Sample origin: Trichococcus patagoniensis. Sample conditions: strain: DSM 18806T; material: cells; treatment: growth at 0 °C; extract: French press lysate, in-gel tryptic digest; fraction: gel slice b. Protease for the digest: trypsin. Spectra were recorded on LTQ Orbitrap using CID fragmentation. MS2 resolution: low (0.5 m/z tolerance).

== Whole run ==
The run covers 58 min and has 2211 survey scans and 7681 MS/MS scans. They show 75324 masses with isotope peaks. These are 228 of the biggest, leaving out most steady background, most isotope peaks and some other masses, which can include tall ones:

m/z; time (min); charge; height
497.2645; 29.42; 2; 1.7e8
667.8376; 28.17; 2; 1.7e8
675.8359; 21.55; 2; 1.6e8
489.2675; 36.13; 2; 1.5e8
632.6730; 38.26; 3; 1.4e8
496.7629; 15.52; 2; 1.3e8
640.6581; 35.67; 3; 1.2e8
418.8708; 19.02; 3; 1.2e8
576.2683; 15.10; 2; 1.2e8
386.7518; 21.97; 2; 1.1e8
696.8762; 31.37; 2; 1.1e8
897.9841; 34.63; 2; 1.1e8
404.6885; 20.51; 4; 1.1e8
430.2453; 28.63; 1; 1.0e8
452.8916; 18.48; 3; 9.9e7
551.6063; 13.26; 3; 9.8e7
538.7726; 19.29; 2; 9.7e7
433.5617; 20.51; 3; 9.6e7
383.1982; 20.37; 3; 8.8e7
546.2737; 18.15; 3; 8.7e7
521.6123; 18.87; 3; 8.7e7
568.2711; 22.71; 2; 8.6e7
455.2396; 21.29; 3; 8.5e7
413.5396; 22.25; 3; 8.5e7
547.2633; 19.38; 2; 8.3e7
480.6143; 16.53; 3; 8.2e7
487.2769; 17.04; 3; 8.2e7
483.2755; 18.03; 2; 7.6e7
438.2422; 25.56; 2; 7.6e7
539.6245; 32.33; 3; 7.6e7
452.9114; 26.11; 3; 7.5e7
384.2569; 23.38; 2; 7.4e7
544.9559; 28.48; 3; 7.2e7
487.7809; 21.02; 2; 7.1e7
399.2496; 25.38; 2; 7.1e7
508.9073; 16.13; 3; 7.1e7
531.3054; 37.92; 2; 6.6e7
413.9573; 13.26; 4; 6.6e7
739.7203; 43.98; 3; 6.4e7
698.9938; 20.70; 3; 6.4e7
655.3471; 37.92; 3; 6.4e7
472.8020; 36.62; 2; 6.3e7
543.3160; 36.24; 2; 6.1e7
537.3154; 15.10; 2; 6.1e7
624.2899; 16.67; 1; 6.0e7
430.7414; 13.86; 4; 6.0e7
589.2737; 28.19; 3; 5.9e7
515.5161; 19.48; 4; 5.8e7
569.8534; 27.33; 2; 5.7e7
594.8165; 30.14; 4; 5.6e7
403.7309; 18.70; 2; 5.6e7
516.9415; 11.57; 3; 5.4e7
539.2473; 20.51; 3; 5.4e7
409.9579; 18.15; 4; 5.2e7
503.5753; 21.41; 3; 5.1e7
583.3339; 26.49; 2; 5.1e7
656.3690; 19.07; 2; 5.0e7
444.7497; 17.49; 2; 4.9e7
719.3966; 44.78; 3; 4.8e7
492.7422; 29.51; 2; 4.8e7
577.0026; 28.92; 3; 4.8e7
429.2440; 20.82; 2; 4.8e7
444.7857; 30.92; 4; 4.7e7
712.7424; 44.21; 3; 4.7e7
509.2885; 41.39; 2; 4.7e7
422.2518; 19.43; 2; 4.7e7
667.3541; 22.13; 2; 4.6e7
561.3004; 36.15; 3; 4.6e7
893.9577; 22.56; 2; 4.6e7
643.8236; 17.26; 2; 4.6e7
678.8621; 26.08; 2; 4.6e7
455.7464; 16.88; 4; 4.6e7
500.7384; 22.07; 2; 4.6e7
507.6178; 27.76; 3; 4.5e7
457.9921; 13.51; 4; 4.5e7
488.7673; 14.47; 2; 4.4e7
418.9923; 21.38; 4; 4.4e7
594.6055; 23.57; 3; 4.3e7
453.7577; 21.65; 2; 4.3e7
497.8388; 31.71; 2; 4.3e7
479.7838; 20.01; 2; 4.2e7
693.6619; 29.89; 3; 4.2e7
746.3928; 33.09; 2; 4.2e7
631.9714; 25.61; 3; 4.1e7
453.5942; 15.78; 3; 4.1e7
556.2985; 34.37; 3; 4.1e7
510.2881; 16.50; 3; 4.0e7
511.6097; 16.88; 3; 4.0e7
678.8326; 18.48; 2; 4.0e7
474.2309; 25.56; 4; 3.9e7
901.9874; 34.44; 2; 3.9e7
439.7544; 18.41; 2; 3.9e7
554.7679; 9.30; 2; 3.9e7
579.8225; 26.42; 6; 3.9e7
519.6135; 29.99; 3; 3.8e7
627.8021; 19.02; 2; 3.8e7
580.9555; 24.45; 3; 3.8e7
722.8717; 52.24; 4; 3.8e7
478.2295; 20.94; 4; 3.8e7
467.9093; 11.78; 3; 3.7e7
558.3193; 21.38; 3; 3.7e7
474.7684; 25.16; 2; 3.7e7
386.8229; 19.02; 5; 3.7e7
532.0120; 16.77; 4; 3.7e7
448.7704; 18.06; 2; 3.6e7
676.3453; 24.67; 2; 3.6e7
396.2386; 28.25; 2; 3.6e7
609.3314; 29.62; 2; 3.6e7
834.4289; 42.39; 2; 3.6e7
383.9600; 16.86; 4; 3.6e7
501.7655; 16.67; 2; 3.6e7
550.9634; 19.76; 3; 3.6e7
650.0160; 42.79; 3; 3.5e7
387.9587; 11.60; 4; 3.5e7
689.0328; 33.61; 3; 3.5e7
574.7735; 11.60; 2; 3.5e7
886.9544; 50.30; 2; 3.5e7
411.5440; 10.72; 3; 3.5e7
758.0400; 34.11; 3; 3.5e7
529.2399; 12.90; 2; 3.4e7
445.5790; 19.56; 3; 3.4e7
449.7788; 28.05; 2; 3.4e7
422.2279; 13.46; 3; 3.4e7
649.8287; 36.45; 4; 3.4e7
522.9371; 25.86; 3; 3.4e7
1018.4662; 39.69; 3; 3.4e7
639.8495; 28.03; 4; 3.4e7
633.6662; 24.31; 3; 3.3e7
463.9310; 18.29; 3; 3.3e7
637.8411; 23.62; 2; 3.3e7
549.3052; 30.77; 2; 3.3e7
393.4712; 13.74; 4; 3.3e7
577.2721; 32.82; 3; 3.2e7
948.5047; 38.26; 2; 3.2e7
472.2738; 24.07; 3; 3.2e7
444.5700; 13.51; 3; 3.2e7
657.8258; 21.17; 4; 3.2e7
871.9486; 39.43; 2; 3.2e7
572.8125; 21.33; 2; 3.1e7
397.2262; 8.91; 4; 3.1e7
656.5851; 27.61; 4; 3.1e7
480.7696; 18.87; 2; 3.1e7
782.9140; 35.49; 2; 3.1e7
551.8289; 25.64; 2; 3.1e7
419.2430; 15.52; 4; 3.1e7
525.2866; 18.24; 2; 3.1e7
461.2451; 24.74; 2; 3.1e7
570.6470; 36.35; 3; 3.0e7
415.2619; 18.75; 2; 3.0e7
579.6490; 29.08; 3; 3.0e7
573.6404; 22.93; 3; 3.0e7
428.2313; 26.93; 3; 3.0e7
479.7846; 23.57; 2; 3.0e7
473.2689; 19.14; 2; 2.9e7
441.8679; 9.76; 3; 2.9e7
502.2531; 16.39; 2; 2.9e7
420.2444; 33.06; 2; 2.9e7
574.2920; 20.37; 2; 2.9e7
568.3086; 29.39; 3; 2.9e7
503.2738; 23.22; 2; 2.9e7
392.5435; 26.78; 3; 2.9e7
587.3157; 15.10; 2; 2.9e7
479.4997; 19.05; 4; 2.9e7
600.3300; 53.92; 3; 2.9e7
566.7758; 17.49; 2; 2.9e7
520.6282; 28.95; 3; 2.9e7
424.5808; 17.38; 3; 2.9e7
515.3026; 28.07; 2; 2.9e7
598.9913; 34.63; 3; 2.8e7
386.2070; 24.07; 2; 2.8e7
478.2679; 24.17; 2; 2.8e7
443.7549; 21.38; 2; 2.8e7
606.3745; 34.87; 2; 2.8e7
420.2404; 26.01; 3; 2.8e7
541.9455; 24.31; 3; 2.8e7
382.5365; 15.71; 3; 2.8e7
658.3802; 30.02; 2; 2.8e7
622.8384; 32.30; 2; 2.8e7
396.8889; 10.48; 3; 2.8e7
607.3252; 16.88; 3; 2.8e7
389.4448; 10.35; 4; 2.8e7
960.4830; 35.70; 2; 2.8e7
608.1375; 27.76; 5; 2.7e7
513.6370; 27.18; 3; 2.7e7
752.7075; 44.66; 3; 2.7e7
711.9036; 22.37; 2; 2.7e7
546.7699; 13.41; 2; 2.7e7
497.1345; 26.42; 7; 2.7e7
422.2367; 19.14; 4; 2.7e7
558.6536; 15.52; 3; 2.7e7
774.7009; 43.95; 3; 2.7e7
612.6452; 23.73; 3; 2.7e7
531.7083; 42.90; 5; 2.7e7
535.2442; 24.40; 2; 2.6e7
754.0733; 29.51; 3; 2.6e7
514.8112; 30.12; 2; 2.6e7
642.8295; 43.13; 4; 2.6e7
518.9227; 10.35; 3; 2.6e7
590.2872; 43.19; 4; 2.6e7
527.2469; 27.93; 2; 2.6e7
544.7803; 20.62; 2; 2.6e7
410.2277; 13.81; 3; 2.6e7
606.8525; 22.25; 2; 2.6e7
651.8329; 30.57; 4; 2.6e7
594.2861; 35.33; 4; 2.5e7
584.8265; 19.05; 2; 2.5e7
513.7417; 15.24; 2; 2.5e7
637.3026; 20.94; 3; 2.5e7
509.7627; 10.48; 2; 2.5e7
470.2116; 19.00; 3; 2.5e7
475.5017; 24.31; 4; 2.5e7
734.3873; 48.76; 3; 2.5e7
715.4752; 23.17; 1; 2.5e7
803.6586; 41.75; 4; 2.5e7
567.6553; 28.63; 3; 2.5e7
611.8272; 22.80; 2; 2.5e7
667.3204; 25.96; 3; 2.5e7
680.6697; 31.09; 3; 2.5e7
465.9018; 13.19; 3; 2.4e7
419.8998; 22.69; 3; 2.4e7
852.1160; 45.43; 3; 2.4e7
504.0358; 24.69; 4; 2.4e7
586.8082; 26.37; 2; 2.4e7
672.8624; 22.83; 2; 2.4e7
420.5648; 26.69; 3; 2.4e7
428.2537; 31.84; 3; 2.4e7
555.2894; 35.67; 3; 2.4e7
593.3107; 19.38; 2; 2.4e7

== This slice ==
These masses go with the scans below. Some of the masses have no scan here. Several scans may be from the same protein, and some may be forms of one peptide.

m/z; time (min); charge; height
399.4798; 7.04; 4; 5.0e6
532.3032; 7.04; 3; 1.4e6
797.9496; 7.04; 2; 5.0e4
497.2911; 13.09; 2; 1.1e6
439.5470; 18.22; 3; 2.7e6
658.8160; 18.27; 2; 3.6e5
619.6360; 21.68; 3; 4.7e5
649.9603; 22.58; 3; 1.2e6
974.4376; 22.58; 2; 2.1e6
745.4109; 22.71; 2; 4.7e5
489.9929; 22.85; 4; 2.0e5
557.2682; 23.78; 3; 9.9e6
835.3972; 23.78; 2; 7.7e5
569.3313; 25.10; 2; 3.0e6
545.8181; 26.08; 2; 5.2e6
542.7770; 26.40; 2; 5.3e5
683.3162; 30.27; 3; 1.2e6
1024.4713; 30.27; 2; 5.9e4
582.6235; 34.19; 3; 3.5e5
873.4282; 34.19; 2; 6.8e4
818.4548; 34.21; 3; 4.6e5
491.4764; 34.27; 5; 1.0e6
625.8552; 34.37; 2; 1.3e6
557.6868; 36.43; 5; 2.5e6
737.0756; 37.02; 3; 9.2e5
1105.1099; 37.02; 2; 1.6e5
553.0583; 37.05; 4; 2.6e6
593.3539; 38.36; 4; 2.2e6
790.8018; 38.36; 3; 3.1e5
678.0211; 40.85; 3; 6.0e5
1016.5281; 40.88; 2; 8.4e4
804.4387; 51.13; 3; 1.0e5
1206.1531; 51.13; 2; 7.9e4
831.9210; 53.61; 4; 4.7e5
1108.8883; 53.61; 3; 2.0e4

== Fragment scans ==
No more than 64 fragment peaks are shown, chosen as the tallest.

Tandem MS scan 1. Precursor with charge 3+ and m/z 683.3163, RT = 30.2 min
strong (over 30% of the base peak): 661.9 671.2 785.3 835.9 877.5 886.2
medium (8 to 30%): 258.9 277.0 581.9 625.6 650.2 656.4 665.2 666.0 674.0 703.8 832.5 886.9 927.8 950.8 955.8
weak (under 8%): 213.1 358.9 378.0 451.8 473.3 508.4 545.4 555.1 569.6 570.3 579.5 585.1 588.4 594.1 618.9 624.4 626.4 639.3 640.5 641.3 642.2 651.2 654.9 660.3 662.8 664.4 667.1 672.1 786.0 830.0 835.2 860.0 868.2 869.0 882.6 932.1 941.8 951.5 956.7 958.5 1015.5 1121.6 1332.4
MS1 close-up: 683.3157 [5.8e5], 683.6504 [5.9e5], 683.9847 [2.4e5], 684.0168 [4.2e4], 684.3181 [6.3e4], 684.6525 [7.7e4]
Identified fragments: [(473.3, "y4"), (588.4, "y5 +D"), (451.8, "y8 2+ +ADK"), (1015.5, "y9 +L"), (581.9, "y10 2+ +F"), (639.3, "y11 2+ +D"), (703.8, "y12 2+ +E"), (785.3, "y13 2+ +Y"), (835.9, "y14 2+ +T"), (886.9, "y15 2+ +T"), (950.8, "y16 2+ +E"), (277.0, "b2 +M(+15.99)E"), (642.2, "b5 +TTY"), (886.2, "b7 +ED"), (1332.4, "b11"), (570.3, "y5-H2O"), (877.5, "y15-H2O 2+"), (258.9, "b2-H2O"), (868.2, "b7-H2O")]
Plausible peptides:
* M(+15.99)ETTYEDFLADKDVQAR: 0.99
Protein: ATPase subunit of ABC transporter with duplicated ATPase domains (C8U37_1239, A0A2T5IBQ4)

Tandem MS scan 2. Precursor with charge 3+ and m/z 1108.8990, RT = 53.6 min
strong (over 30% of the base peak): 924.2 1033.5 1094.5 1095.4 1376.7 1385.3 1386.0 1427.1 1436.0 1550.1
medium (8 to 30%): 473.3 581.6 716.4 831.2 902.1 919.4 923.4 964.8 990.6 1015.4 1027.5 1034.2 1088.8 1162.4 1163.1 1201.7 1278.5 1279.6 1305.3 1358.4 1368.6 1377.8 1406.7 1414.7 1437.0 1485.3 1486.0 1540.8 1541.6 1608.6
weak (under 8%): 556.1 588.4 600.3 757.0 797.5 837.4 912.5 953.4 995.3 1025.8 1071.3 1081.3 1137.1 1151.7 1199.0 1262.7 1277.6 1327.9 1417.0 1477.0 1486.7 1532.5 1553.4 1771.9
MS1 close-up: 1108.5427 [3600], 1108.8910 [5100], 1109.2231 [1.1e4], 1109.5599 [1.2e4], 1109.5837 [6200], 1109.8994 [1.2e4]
Against scan 1, this peptide measures about 1276.75 Da heavier. Recurring here: that scan's y4, y5, y9 and y10 2+.
Identified fragments: [(473.3, "y4"), (588.4, "y5 +D"), (716.4, "y6 +K"), (831.2, "y7 +D"), (902.1, "y8 +A"), (1015.4, "y9 +L"), (1162.4, "y10 +F"), (581.6, "y10 2+"), (1277.6, "y11 +D"), (1771.9, "y15"), (1094.5, "y18 2+ +RME"), (1201.7, "y20 2+ +VD"), (1279.6, "y22 2+ +GV"), (1385.3, "y24 2+ +PN"), (924.2, "y24 3+"), (1436.0, "y25 2+ +T"), (1485.3, "y26 2+ +V"), (990.6, "y26 3+"), (1550.1, "y27 2+ +E"), (1033.5, "y27 3+"), (1071.3, "y28 3+ +I"), (556.1, "b5"), (923.4, "b9"), (1305.3, "b23 2+"), (1427.1, "b25 2+ +KD"), (1406.7, "y12 or b13-H2O")]
Plausible peptides:
* IIEVTPNGVVDRMETTYEDFLADKDVQAR: 0.99
Protein: ATPase subunit of ABC transporter with duplicated ATPase domains (C8U37_1239, A0A2T5IBQ4)

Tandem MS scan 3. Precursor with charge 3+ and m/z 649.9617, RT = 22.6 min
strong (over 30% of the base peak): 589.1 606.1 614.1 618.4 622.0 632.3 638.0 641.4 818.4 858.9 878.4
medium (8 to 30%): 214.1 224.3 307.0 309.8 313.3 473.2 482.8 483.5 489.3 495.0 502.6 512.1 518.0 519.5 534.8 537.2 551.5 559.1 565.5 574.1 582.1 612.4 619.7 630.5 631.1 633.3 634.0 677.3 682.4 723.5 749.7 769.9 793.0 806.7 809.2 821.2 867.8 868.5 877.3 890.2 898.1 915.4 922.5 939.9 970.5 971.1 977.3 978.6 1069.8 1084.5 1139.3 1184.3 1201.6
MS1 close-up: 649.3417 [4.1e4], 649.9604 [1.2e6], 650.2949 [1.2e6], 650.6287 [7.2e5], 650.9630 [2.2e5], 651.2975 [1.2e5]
Identified fragments: [(307.0, "y2 +C(+57.02)K"), (877.3, "y7"), (818.4, "y15 2+"), (867.8, "y16 2+ +V"), (214.1, "b2 +NV"), (313.3, "b3 +V"), (483.5, "b5 +GL"), (612.4, "b6 +E"), (858.9, "y16-H2O 2+")]
Plausible peptides:
* NVVGLEDADSAETNPEC(+57.02)K: 0.90
Protein: CTP synthase (pyrG, A0A2T5IF39)

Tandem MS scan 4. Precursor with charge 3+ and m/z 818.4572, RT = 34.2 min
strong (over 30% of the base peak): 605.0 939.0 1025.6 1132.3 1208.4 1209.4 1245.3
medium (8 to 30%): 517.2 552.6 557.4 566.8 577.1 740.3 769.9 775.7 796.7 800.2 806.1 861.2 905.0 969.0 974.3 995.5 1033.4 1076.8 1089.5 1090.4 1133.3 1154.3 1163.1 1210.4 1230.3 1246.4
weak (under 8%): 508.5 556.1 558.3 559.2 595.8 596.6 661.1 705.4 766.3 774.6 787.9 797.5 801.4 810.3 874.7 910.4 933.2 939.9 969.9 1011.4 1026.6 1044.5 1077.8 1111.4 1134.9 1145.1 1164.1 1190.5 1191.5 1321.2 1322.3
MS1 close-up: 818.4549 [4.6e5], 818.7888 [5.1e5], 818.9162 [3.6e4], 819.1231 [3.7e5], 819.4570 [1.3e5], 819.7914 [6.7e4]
Identified fragments: [(861.2, "y7"), (974.3, "y8 +I"), (1111.4, "y9 +H"), (556.1, "y9 2+"), (1208.4, "y10 +P"), (605.0, "y10 2+"), (661.1, "y11 2+ +I"), (874.7, "y15 2+"), (910.4, "y16 2+ +A"), (939.0, "y17 2+ +G"), (995.5, "y18 2+ +L"), (1076.8, "y19 2+ +Y"), (1163.1, "y21 2+ +GD"), (775.7, "y21 3+"), (577.1, "b5"), (806.1, "b8 +GAT"), (1033.4, "b10 +VQ"), (1132.3, "b11 +V"), (566.8, "b11 2+"), (740.3, "b14 2+ +IPH"), (796.7, "b15 2+ +I"), (969.0, "b18 2+ +TNE"), (1025.6, "b19 2+ +I"), (1089.5, "b20 2+ +K"), (1190.5, "y10-H2O"), (517.2, "b10 2+ or y4"), (1133.3, "b11 13C"), (1209.4, "y10 13C")]
Plausible peptides:
* KGDYLGATVQVIPHITNEIKEK: 0.99
Protein: CTP synthase (pyrG, A0A2T5IF39)

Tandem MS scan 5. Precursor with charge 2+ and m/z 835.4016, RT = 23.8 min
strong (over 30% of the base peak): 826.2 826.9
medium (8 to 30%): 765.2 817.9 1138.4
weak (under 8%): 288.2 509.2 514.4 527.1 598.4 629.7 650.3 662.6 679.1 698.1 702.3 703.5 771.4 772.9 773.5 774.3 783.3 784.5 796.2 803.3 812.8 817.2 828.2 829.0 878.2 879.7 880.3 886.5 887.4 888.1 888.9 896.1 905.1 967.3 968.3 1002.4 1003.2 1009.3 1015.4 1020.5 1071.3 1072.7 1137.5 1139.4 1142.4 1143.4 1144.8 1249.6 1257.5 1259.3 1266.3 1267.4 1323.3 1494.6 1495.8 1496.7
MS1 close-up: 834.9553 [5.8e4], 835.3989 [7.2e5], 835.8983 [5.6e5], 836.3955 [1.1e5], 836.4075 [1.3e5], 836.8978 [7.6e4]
Identified fragments: [(650.3, "y5"), (765.2, "y6 +D"), (880.3, "y7 +D"), (1009.3, "y8 +E"), (1138.4, "y9 +E"), (698.1, "y12 2+ +AGK"), (1495.8, "b13"), (887.4, "b8-H2O"), (888.1, "b8-NH3"), (1003.2, "b9-NH3"), (826.2, "p-H2O 2+"), (1139.4, "y9 13C"), (1496.7, "b13 13C")]
Plausible peptides:
* QFAGKEEDDNTFLR: 0.99
Protein: ATPase subunit of ABC transporter with duplicated ATPase domains (C8U37_1239, A0A2T5IBQ4)

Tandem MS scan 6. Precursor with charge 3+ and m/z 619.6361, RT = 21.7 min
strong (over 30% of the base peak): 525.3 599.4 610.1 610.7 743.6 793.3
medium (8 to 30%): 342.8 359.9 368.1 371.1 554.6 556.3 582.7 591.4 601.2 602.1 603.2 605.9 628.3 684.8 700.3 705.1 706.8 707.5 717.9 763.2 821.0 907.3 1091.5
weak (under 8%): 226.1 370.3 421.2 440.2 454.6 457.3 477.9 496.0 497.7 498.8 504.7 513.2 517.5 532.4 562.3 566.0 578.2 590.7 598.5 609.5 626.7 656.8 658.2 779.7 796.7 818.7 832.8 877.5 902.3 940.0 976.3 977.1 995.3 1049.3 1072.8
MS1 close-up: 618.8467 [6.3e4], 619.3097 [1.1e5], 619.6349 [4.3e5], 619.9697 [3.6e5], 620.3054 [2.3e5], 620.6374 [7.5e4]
Identified fragments: [(525.3, "y4"), (656.8, "y11 2+"), (700.3, "y12 2+ +S"), (743.6, "y13 2+ +S"), (371.1, "b4"), (454.6, "b9 2+"), (582.7, "b11 2+ +QQ"), (440.2, "b5-H2O"), (628.3, "b7-H2O"), (793.3, "b8 or y14 2+")]
Plausible peptides:
* GDVVSSTFDQQPANHVR: 0.90
Protein: Transcription termination factor Rho (rho, A0A2T5IF47)

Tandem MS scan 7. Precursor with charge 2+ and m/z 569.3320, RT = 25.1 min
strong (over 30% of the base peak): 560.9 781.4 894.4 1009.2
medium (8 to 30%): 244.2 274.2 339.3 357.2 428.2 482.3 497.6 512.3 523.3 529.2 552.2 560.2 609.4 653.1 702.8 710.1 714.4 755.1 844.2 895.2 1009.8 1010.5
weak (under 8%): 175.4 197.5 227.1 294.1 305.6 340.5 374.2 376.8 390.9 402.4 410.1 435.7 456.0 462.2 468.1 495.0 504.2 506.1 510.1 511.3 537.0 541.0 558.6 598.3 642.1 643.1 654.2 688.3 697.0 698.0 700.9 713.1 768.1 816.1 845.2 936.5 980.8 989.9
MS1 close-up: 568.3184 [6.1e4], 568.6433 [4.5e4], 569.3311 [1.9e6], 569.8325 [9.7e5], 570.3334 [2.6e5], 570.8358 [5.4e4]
Identified fragments: [(294.1, "y2 +FK"), (609.4, "y5 +TTL"), (781.4, "y7 +AT"), (894.4, "y8 +I"), (1009.2, "y9 +D"), (244.2, "b2 +KD"), (357.2, "b3 +I"), (428.2, "b4 +A"), (529.2, "b5 +T"), (844.2, "b8 +TTL"), (227.1, "b2-NH3"), (410.1, "b4-H2O"), (511.3, "b5-H2O"), (512.3, "b5-NH3"), (714.4, "b7-NH3"), (560.2, "p-H2O 2+"), (845.2, "b8 13C"), (895.2, "y8 13C")]
Plausible peptides:
* KDIATTTLFK: 0.99
Protein: ATPase subunit of ABC transporter with duplicated ATPase domains (C8U37_1239, A0A2T5IBQ4)

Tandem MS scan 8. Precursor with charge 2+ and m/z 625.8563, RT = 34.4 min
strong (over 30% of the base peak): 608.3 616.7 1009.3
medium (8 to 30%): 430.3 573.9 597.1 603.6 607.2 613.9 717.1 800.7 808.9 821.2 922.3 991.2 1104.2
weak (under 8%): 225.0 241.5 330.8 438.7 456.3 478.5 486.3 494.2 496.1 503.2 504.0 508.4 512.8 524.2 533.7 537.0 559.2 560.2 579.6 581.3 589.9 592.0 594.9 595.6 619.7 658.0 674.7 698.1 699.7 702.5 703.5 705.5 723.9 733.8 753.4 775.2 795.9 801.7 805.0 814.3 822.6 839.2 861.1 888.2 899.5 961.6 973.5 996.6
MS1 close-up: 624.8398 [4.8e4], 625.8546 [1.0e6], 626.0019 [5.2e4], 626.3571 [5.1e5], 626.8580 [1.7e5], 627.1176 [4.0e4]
Identified fragments: [(559.2, "y5"), (658.0, "y6 +V"), (922.3, "y8 +TY"), (1009.3, "y9 +S"), (991.2, "b9"), (1104.2, "b10 +L"), (225.0, "b2-NH3"), (861.1, "b8-NH3"), (430.3, "y4 or b4"), (821.2, "b7 or y7"), (616.7, "p-H2O 2+")]
Plausible peptides:
* LQSTYVEGLLK: 0.99
Protein: DNA polymerase I (polA, A0A2T5IQV1)

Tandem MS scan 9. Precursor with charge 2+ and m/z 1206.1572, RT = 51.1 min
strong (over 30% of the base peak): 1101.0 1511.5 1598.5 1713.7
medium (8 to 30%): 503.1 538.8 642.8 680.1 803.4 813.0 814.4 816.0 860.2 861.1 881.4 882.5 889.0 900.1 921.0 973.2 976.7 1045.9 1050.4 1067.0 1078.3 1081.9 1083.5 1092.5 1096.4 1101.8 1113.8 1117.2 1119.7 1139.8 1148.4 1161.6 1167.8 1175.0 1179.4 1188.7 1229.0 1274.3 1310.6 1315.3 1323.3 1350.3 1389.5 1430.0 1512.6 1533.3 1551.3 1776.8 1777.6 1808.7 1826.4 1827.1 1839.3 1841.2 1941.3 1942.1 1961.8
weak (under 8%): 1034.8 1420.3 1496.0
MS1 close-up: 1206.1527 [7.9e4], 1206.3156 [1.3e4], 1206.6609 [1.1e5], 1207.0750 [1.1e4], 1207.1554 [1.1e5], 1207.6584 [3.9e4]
Identified fragments: [(503.1, "y5"), (860.2, "y8 +DEL"), (973.2, "y9 +L"), (1315.3, "y12 +TLQ"), (1511.5, "y14 +PV"), (1598.5, "y15 +S"), (1713.7, "y16 +D"), (1113.8, "y21 2+"), (813.0, "b8"), (900.1, "b9 +S"), (1096.4, "b11 +PV"), (1310.6, "b13 +TL"), (1808.7, "y17-H2O"), (680.1, "b7-H2O"), (1179.4, "b12-H2O"), (1420.3, "b14-H2O"), (1961.8, "b19-H2O"), (1078.3, "b11-H2O or y20 2+"), (1512.6, "y14 13C")]
Plausible peptides:
* ALATIDLDSPVTLQLDELAVEGK: 0.99
Protein: DNA polymerase I (polA, A0A2T5IQV1)

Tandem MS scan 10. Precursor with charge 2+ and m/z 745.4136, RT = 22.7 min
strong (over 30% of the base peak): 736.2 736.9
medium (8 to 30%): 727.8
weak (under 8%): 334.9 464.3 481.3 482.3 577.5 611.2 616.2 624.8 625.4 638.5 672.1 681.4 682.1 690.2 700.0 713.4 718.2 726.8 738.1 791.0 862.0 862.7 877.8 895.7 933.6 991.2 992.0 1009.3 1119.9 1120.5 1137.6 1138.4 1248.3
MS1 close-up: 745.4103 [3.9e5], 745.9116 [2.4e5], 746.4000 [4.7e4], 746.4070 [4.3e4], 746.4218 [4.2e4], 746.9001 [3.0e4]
Identified fragments: [(690.2, "y6"), (791.0, "y7 +T"), (862.0, "y8 +A"), (991.2, "y9 +E"), (1120.5, "y10 +E"), (1248.3, "y11 +K"), (624.8, "y11 2+"), (1009.3, "b9-NH3"), (1137.6, "b10-H2O"), (736.2, "p-H2O 2+"), (992.0, "y9 13C")]
Plausible peptides:
* QIKEEATLLESTK: 0.99
Protein: Nicotinate phosphoribosyltransferase (C8U37_106171, A0A2T5IMK1)

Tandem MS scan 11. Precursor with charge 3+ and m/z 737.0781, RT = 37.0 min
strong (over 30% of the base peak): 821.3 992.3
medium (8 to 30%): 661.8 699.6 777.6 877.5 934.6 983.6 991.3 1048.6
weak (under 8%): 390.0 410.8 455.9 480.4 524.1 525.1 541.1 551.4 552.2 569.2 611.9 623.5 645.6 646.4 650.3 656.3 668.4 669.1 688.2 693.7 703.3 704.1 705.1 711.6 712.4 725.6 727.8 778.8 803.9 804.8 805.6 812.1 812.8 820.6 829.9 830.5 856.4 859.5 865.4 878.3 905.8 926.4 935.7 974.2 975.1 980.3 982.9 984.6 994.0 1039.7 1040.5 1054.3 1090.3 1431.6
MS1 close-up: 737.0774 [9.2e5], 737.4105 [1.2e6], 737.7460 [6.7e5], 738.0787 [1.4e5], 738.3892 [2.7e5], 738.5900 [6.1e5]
Identified fragments: [(611.9, "y11 2+"), (668.4, "y12 2+ +L"), (704.1, "y13 2+ +A"), (777.6, "y14 2+ +F"), (821.3, "y15 2+ +S"), (877.5, "y16 2+ +I"), (934.6, "y17 2+ +N"), (992.3, "y18 2+ +D"), (661.8, "y18 3+"), (1048.6, "y19 2+ +L"), (699.6, "y19 3+"), (569.2, "b5"), (656.3, "b6 +S"), (1431.6, "b13"), (829.9, "b15 2+ +KV")]
Plausible peptides:
* ILDNISFALNKSDKVAFASR: 0.99
Protein: ATPase subunit of ABC transporter with duplicated ATPase domains (C8U37_1239, A0A2T5IBQ4)

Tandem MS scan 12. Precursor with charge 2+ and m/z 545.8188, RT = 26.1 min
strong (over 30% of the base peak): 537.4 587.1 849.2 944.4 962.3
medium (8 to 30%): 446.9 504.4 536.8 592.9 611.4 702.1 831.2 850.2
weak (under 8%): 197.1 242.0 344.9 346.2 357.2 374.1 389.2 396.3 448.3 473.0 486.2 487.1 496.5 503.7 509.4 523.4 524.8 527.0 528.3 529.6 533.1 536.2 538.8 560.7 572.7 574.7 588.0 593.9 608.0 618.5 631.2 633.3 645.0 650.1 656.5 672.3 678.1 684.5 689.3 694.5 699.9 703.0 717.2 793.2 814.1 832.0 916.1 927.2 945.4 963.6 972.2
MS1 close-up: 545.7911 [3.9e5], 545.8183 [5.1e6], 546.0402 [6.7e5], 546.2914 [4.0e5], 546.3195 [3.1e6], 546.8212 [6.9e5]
Identified fragments: [(374.1, "y3 +NLK"), (587.1, "y5 +NV"), (702.1, "y6 +D"), (849.2, "y7 +F"), (962.3, "y8 +L"), (389.2, "b3 +KLF"), (504.4, "b4 +D"), (717.2, "b6 +NV"), (831.2, "b7 +N"), (944.4, "b8 +L"), (486.2, "b4-H2O"), (814.1, "b7-NH3"), (536.8, "p-H2O 2+"), (537.4, "p-NH3 2+"), (588.0, "y5 13C"), (703.0, "y6 13C"), (850.2, "y7 13C")]
Plausible peptides:
* KLFDNVNLK: 0.99
Protein: ATPase subunit of ABC transporter with duplicated ATPase domains (C8U37_1239, A0A2T5IBQ4)

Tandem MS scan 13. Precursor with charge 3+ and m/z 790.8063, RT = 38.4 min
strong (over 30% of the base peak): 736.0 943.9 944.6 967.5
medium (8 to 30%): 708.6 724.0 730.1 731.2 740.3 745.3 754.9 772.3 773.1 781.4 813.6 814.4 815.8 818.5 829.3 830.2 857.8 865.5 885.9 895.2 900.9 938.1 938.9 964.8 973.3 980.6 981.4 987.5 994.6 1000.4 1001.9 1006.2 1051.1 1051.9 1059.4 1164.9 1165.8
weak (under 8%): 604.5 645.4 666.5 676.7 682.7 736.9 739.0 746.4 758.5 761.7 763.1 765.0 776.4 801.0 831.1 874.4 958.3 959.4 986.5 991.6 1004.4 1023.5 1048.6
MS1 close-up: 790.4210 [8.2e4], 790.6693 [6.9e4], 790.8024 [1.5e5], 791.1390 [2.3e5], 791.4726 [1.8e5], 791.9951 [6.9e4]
Identified fragments: [(865.5, "y16 2+"), (740.3, "b8")]
Plausible peptides:
* ISAVAQAVPVGSILTPHLKELAR: 0.90
Protein: Bifunctional NAD(P)H-hydrate repair enzyme (nnrE, A0A2T5IPM2)

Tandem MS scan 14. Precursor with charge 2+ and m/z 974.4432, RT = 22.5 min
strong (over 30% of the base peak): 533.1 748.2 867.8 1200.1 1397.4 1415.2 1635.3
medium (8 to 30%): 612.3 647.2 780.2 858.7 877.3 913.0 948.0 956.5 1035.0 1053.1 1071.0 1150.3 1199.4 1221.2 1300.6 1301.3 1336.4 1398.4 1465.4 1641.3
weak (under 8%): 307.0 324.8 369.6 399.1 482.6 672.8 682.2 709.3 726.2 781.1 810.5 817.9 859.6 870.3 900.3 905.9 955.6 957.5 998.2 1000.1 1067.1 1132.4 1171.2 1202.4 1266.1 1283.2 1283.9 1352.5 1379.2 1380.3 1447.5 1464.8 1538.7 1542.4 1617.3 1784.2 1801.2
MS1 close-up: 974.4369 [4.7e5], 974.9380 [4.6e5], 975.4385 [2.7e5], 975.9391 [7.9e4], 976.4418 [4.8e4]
Same neutral mass as scan 3, at another charge and at about the same time. The peaks in common include scan 3's b6, y2, y7 and y16 2+.
Identified fragments: [(307.0, "y2 +C(+57.02)K"), (533.1, "y4 +PE"), (647.2, "y5 +N"), (748.2, "y6 +T"), (877.3, "y7 +E"), (948.0, "y8 +A"), (1035.0, "y9 +S"), (1150.3, "y10 +D"), (1221.2, "y11 +A"), (1336.4, "y12 +D"), (1465.4, "y13 +E"), (1635.3, "y15 +GL"), (867.8, "y16 2+ +V"), (612.3, "b6"), (913.0, "b9 +DAD"), (1000.1, "b10 +S"), (1200.1, "b12 +AE"), (1301.3, "b13 +T"), (1415.2, "b14 +N"), (1641.3, "b16 +PE"), (1132.4, "y10-H2O"), (1447.5, "y13-H2O"), (1617.3, "y15-H2O"), (858.7, "y16-H2O 2+"), (780.2, "b8-H2O"), (1053.1, "b11-H2O"), (1397.4, "b14-H2O")]
Plausible peptides:
* NVVGLEDADSAETNPEC(+57.02)K: 0.99
Protein: CTP synthase (pyrG, A0A2T5IF39)

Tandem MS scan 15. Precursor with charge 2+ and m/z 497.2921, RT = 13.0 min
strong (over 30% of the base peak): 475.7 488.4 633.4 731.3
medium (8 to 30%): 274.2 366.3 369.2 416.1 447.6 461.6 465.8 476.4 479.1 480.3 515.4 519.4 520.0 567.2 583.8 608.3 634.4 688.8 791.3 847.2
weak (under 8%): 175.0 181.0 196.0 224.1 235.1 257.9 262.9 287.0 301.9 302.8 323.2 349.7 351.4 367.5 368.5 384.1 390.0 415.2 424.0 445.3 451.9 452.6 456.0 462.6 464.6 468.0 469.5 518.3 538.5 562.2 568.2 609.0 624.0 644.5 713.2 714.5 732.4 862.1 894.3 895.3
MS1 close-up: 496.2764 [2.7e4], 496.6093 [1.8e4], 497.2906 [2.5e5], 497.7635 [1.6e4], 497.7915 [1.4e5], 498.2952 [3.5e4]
Identified fragments: [(416.1, "y3 +IRK"), (515.4, "y4 +V"), (731.3, "y6 +SE"), (366.3, "y6 2+"), (894.3, "y7 +Y"), (447.6, "y7 2+"), (479.1, "b4"), (847.2, "b7 +VIR"), (235.1, "a2"), (488.4, "p-H2O 2+"), (732.4, "y6 13C")]
Plausible peptides:
* VYSEVIRK: 0.99
Protein: CTP synthase (pyrG, A0A2T5IF39)

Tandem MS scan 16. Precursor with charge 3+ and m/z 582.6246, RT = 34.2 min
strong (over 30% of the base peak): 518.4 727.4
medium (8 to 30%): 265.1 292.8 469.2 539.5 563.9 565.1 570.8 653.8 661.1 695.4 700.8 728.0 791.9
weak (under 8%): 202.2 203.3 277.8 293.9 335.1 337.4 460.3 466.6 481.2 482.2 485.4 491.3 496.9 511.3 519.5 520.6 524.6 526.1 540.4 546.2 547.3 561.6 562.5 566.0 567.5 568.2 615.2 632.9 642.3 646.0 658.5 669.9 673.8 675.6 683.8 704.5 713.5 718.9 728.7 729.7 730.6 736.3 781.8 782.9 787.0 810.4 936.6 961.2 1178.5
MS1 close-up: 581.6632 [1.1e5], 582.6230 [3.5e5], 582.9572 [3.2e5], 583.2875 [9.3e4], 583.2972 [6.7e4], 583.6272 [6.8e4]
Identified fragments: [(460.3, "y4"), (653.8, "y11 2+"), (727.4, "y12 2+ +F"), (700.8, "b11 2+"), (265.1, "a2")]
Plausible peptides:
* YEFNNAYRDILAEK: 0.99
Protein: CTP synthase (pyrG, A0A2T5IF39)

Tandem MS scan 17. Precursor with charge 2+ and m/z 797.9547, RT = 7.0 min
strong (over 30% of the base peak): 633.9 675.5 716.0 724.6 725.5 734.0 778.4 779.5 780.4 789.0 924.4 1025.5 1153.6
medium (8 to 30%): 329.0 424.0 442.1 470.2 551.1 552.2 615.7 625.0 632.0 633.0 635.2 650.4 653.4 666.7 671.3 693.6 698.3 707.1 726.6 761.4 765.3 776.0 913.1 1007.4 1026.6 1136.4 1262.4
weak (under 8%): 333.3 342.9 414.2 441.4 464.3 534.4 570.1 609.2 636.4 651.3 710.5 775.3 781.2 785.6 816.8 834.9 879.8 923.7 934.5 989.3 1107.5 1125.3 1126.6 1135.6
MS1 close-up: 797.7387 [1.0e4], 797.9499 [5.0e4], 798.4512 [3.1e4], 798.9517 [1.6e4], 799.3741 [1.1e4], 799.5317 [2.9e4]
Identified fragments: [(470.2, "y4"), (924.4, "y8"), (1025.5, "y9 +T"), (1153.6, "y10 +K"), (633.9, "y11 2+ +L"), (698.3, "y12 2+ +E"), (329.0, "b4"), (442.1, "b5 +L"), (570.1, "b6 +K"), (671.3, "b7 +T"), (675.5, "b13 2+"), (1007.4, "y9-H2O"), (1135.6, "y10-H2O"), (625.0, "y11-H2O 2+"), (424.0, "b5-H2O"), (552.2, "b6-H2O"), (1107.5, "b11-H2O"), (414.2, "a5"), (789.0, "p-H2O 2+"), (1026.6, "y9 13C")]
Plausible peptides:
* AAGELKTKPTQHSVK: 0.99
Protein: CTP synthase (pyrG, A0A2T5IF39)

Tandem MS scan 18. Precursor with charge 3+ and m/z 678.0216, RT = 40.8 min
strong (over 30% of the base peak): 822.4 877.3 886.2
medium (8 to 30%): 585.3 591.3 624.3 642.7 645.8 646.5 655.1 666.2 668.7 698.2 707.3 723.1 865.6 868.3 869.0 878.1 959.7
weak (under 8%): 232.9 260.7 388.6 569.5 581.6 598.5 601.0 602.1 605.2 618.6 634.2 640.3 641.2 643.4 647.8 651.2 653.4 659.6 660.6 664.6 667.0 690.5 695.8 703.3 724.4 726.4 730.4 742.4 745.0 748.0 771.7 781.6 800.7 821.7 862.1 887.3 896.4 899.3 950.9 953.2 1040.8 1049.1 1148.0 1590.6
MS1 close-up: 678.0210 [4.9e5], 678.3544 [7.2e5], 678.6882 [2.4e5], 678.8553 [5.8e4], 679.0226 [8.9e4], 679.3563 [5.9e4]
Identified fragments: [(624.3, "y6"), (642.7, "y12 2+"), (707.3, "y13 2+ +E"), (822.4, "y15 2+ +TE"), (886.2, "y16 2+ +Q"), (959.7, "y17 2+ +F"), (655.1, "b11 2+"), (877.3, "y16-H2O 2+"), (730.4, "b6-H2O"), (646.5, "b11-H2O 2+"), (585.3, "y11-H2O 2+ or y16-H2O 3+"), (591.3, "a5 or y16 3+")]
Plausible peptides:
* IFQTEEPTHLLVAFDSGK: 0.99
Protein: DNA polymerase I (polA, A0A2T5IQV1)

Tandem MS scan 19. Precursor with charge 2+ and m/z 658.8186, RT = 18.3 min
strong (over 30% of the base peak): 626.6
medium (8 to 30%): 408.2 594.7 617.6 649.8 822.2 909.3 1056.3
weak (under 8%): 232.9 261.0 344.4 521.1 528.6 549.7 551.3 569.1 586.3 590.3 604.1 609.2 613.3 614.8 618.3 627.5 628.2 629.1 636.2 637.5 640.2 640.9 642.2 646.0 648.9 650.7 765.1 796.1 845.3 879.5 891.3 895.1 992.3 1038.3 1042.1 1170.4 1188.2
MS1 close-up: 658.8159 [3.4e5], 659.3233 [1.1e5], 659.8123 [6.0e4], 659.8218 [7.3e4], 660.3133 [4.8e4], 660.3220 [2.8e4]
Identified fragments: [(521.1, "y4"), (636.2, "y5 +D"), (765.1, "y6 +E"), (822.2, "y7 +G"), (909.3, "y8 +S"), (1056.3, "y9 +F"), (528.6, "y9 2+"), (261.0, "b2 +M(+15.99)L"), (408.2, "b3 +F"), (796.1, "b7"), (618.3, "y5-H2O"), (232.9, "a2"), (649.8, "p-H2O 2+")]
Plausible peptides:
* M(+15.99)LFSGEDVM(+15.99)KK: 0.99
Protein: ATPase subunit of ABC transporter with duplicated ATPase domains (C8U37_1239, A0A2T5IBQ4)

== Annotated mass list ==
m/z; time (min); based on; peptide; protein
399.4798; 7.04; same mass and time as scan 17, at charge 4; AAGELKTKPTQHSVK; pyrG
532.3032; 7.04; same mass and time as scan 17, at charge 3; AAGELKTKPTQHSVK; pyrG
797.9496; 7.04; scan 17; AAGELKTKPTQHSVK; pyrG
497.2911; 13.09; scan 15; VYSEVIRK; pyrG
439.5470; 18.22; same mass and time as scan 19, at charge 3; M(+15.99)LFSGEDVM(+15.99)KK; ATPase subunit of ABC transporter with duplicated ATPase domains (A0A2T5IBQ4)
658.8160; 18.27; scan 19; M(+15.99)LFSGEDVM(+15.99)KK; ATPase subunit of ABC transporter with duplicated ATPase domains (A0A2T5IBQ4)
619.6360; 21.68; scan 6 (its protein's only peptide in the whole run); GDVVSSTFDQQPANHVR; rho (rests on one peptide)
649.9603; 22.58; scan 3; NVVGLEDADSAETNPEC(+57.02)K; pyrG
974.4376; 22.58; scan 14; NVVGLEDADSAETNPEC(+57.02)K; pyrG
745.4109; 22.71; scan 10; QIKEEATLLESTK; Nicotinate phosphoribosyltransferase (A0A2T5IMK1)
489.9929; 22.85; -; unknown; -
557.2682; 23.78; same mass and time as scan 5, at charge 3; QFAGKEEDDNTFLR; ATPase subunit of ABC transporter with duplicated ATPase domains (A0A2T5IBQ4)
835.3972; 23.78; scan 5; QFAGKEEDDNTFLR; ATPase subunit of ABC transporter with duplicated ATPase domains (A0A2T5IBQ4)
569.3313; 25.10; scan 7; KDIATTTLFK; ATPase subunit of ABC transporter with duplicated ATPase domains (A0A2T5IBQ4)
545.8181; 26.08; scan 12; KLFDNVNLK; ATPase subunit of ABC transporter with duplicated ATPase domains (A0A2T5IBQ4)
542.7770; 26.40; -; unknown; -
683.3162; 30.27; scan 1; M(+15.99)ETTYEDFLADKDVQAR; ATPase subunit of ABC transporter with duplicated ATPase domains (A0A2T5IBQ4)
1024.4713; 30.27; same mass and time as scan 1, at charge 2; M(+15.99)ETTYEDFLADKDVQAR; ATPase subunit of ABC transporter with duplicated ATPase domains (A0A2T5IBQ4)
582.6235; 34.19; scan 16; YEFNNAYRDILAEK; pyrG
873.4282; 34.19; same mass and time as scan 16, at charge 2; YEFNNAYRDILAEK; pyrG
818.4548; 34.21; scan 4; KGDYLGATVQVIPHITNEIKEK; pyrG
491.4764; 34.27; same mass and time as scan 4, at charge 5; KGDYLGATVQVIPHITNEIKEK; pyrG
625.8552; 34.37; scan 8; LQSTYVEGLLK; polA
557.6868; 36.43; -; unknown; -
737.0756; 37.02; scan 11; ILDNISFALNKSDKVAFASR; ATPase subunit of ABC transporter with duplicated ATPase domains (A0A2T5IBQ4)
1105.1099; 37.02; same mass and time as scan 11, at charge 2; ILDNISFALNKSDKVAFASR; ATPase subunit of ABC transporter with duplicated ATPase domains (A0A2T5IBQ4)
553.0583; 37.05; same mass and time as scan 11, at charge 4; ILDNISFALNKSDKVAFASR; ATPase subunit of ABC transporter with duplicated ATPase domains (A0A2T5IBQ4)
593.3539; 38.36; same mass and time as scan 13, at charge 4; ISAVAQAVPVGSILTPHLKELAR; nnrE
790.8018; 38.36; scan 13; ISAVAQAVPVGSILTPHLKELAR; nnrE
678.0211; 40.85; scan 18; IFQTEEPTHLLVAFDSGK; polA
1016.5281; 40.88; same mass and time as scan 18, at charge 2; IFQTEEPTHLLVAFDSGK; polA
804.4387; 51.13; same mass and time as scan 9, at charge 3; ALATIDLDSPVTLQLDELAVEGK; polA
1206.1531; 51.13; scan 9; ALATIDLDSPVTLQLDELAVEGK; polA
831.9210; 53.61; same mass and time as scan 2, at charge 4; IIEVTPNGVVDRMETTYEDFLADKDVQAR; ATPase subunit of ABC transporter with duplicated ATPase domains (A0A2T5IBQ4)
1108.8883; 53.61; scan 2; IIEVTPNGVVDRMETTYEDFLADKDVQAR; ATPase subunit of ABC transporter with duplicated ATPase domains (A0A2T5IBQ4)

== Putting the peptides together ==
- Scans 1, 2, 5, 7, 11, 12 and 19: 7 peptides of ATPase subunit of ABC transporter with duplicated ATPase domains (C8U37_1239, A0A2T5IBQ4). These scans cover residues 15-23, 334-363, 408-421, 427-437 and 507-535 of its 544 residues.
- Scans 3, 4, 14, 15, 16 and 17: 5 peptides of CTP synthase (pyrG, A0A2T5IF39). These scans cover residues 94-101, 104-125, 183-197, 395-412 and 465-478 of its 535 residues.
- Scans 8, 9 and 18: 3 peptides of DNA polymerase I (polA, A0A2T5IQV1). These scans cover residues 51-68, 248-270 and 589-599 of its 883 residues.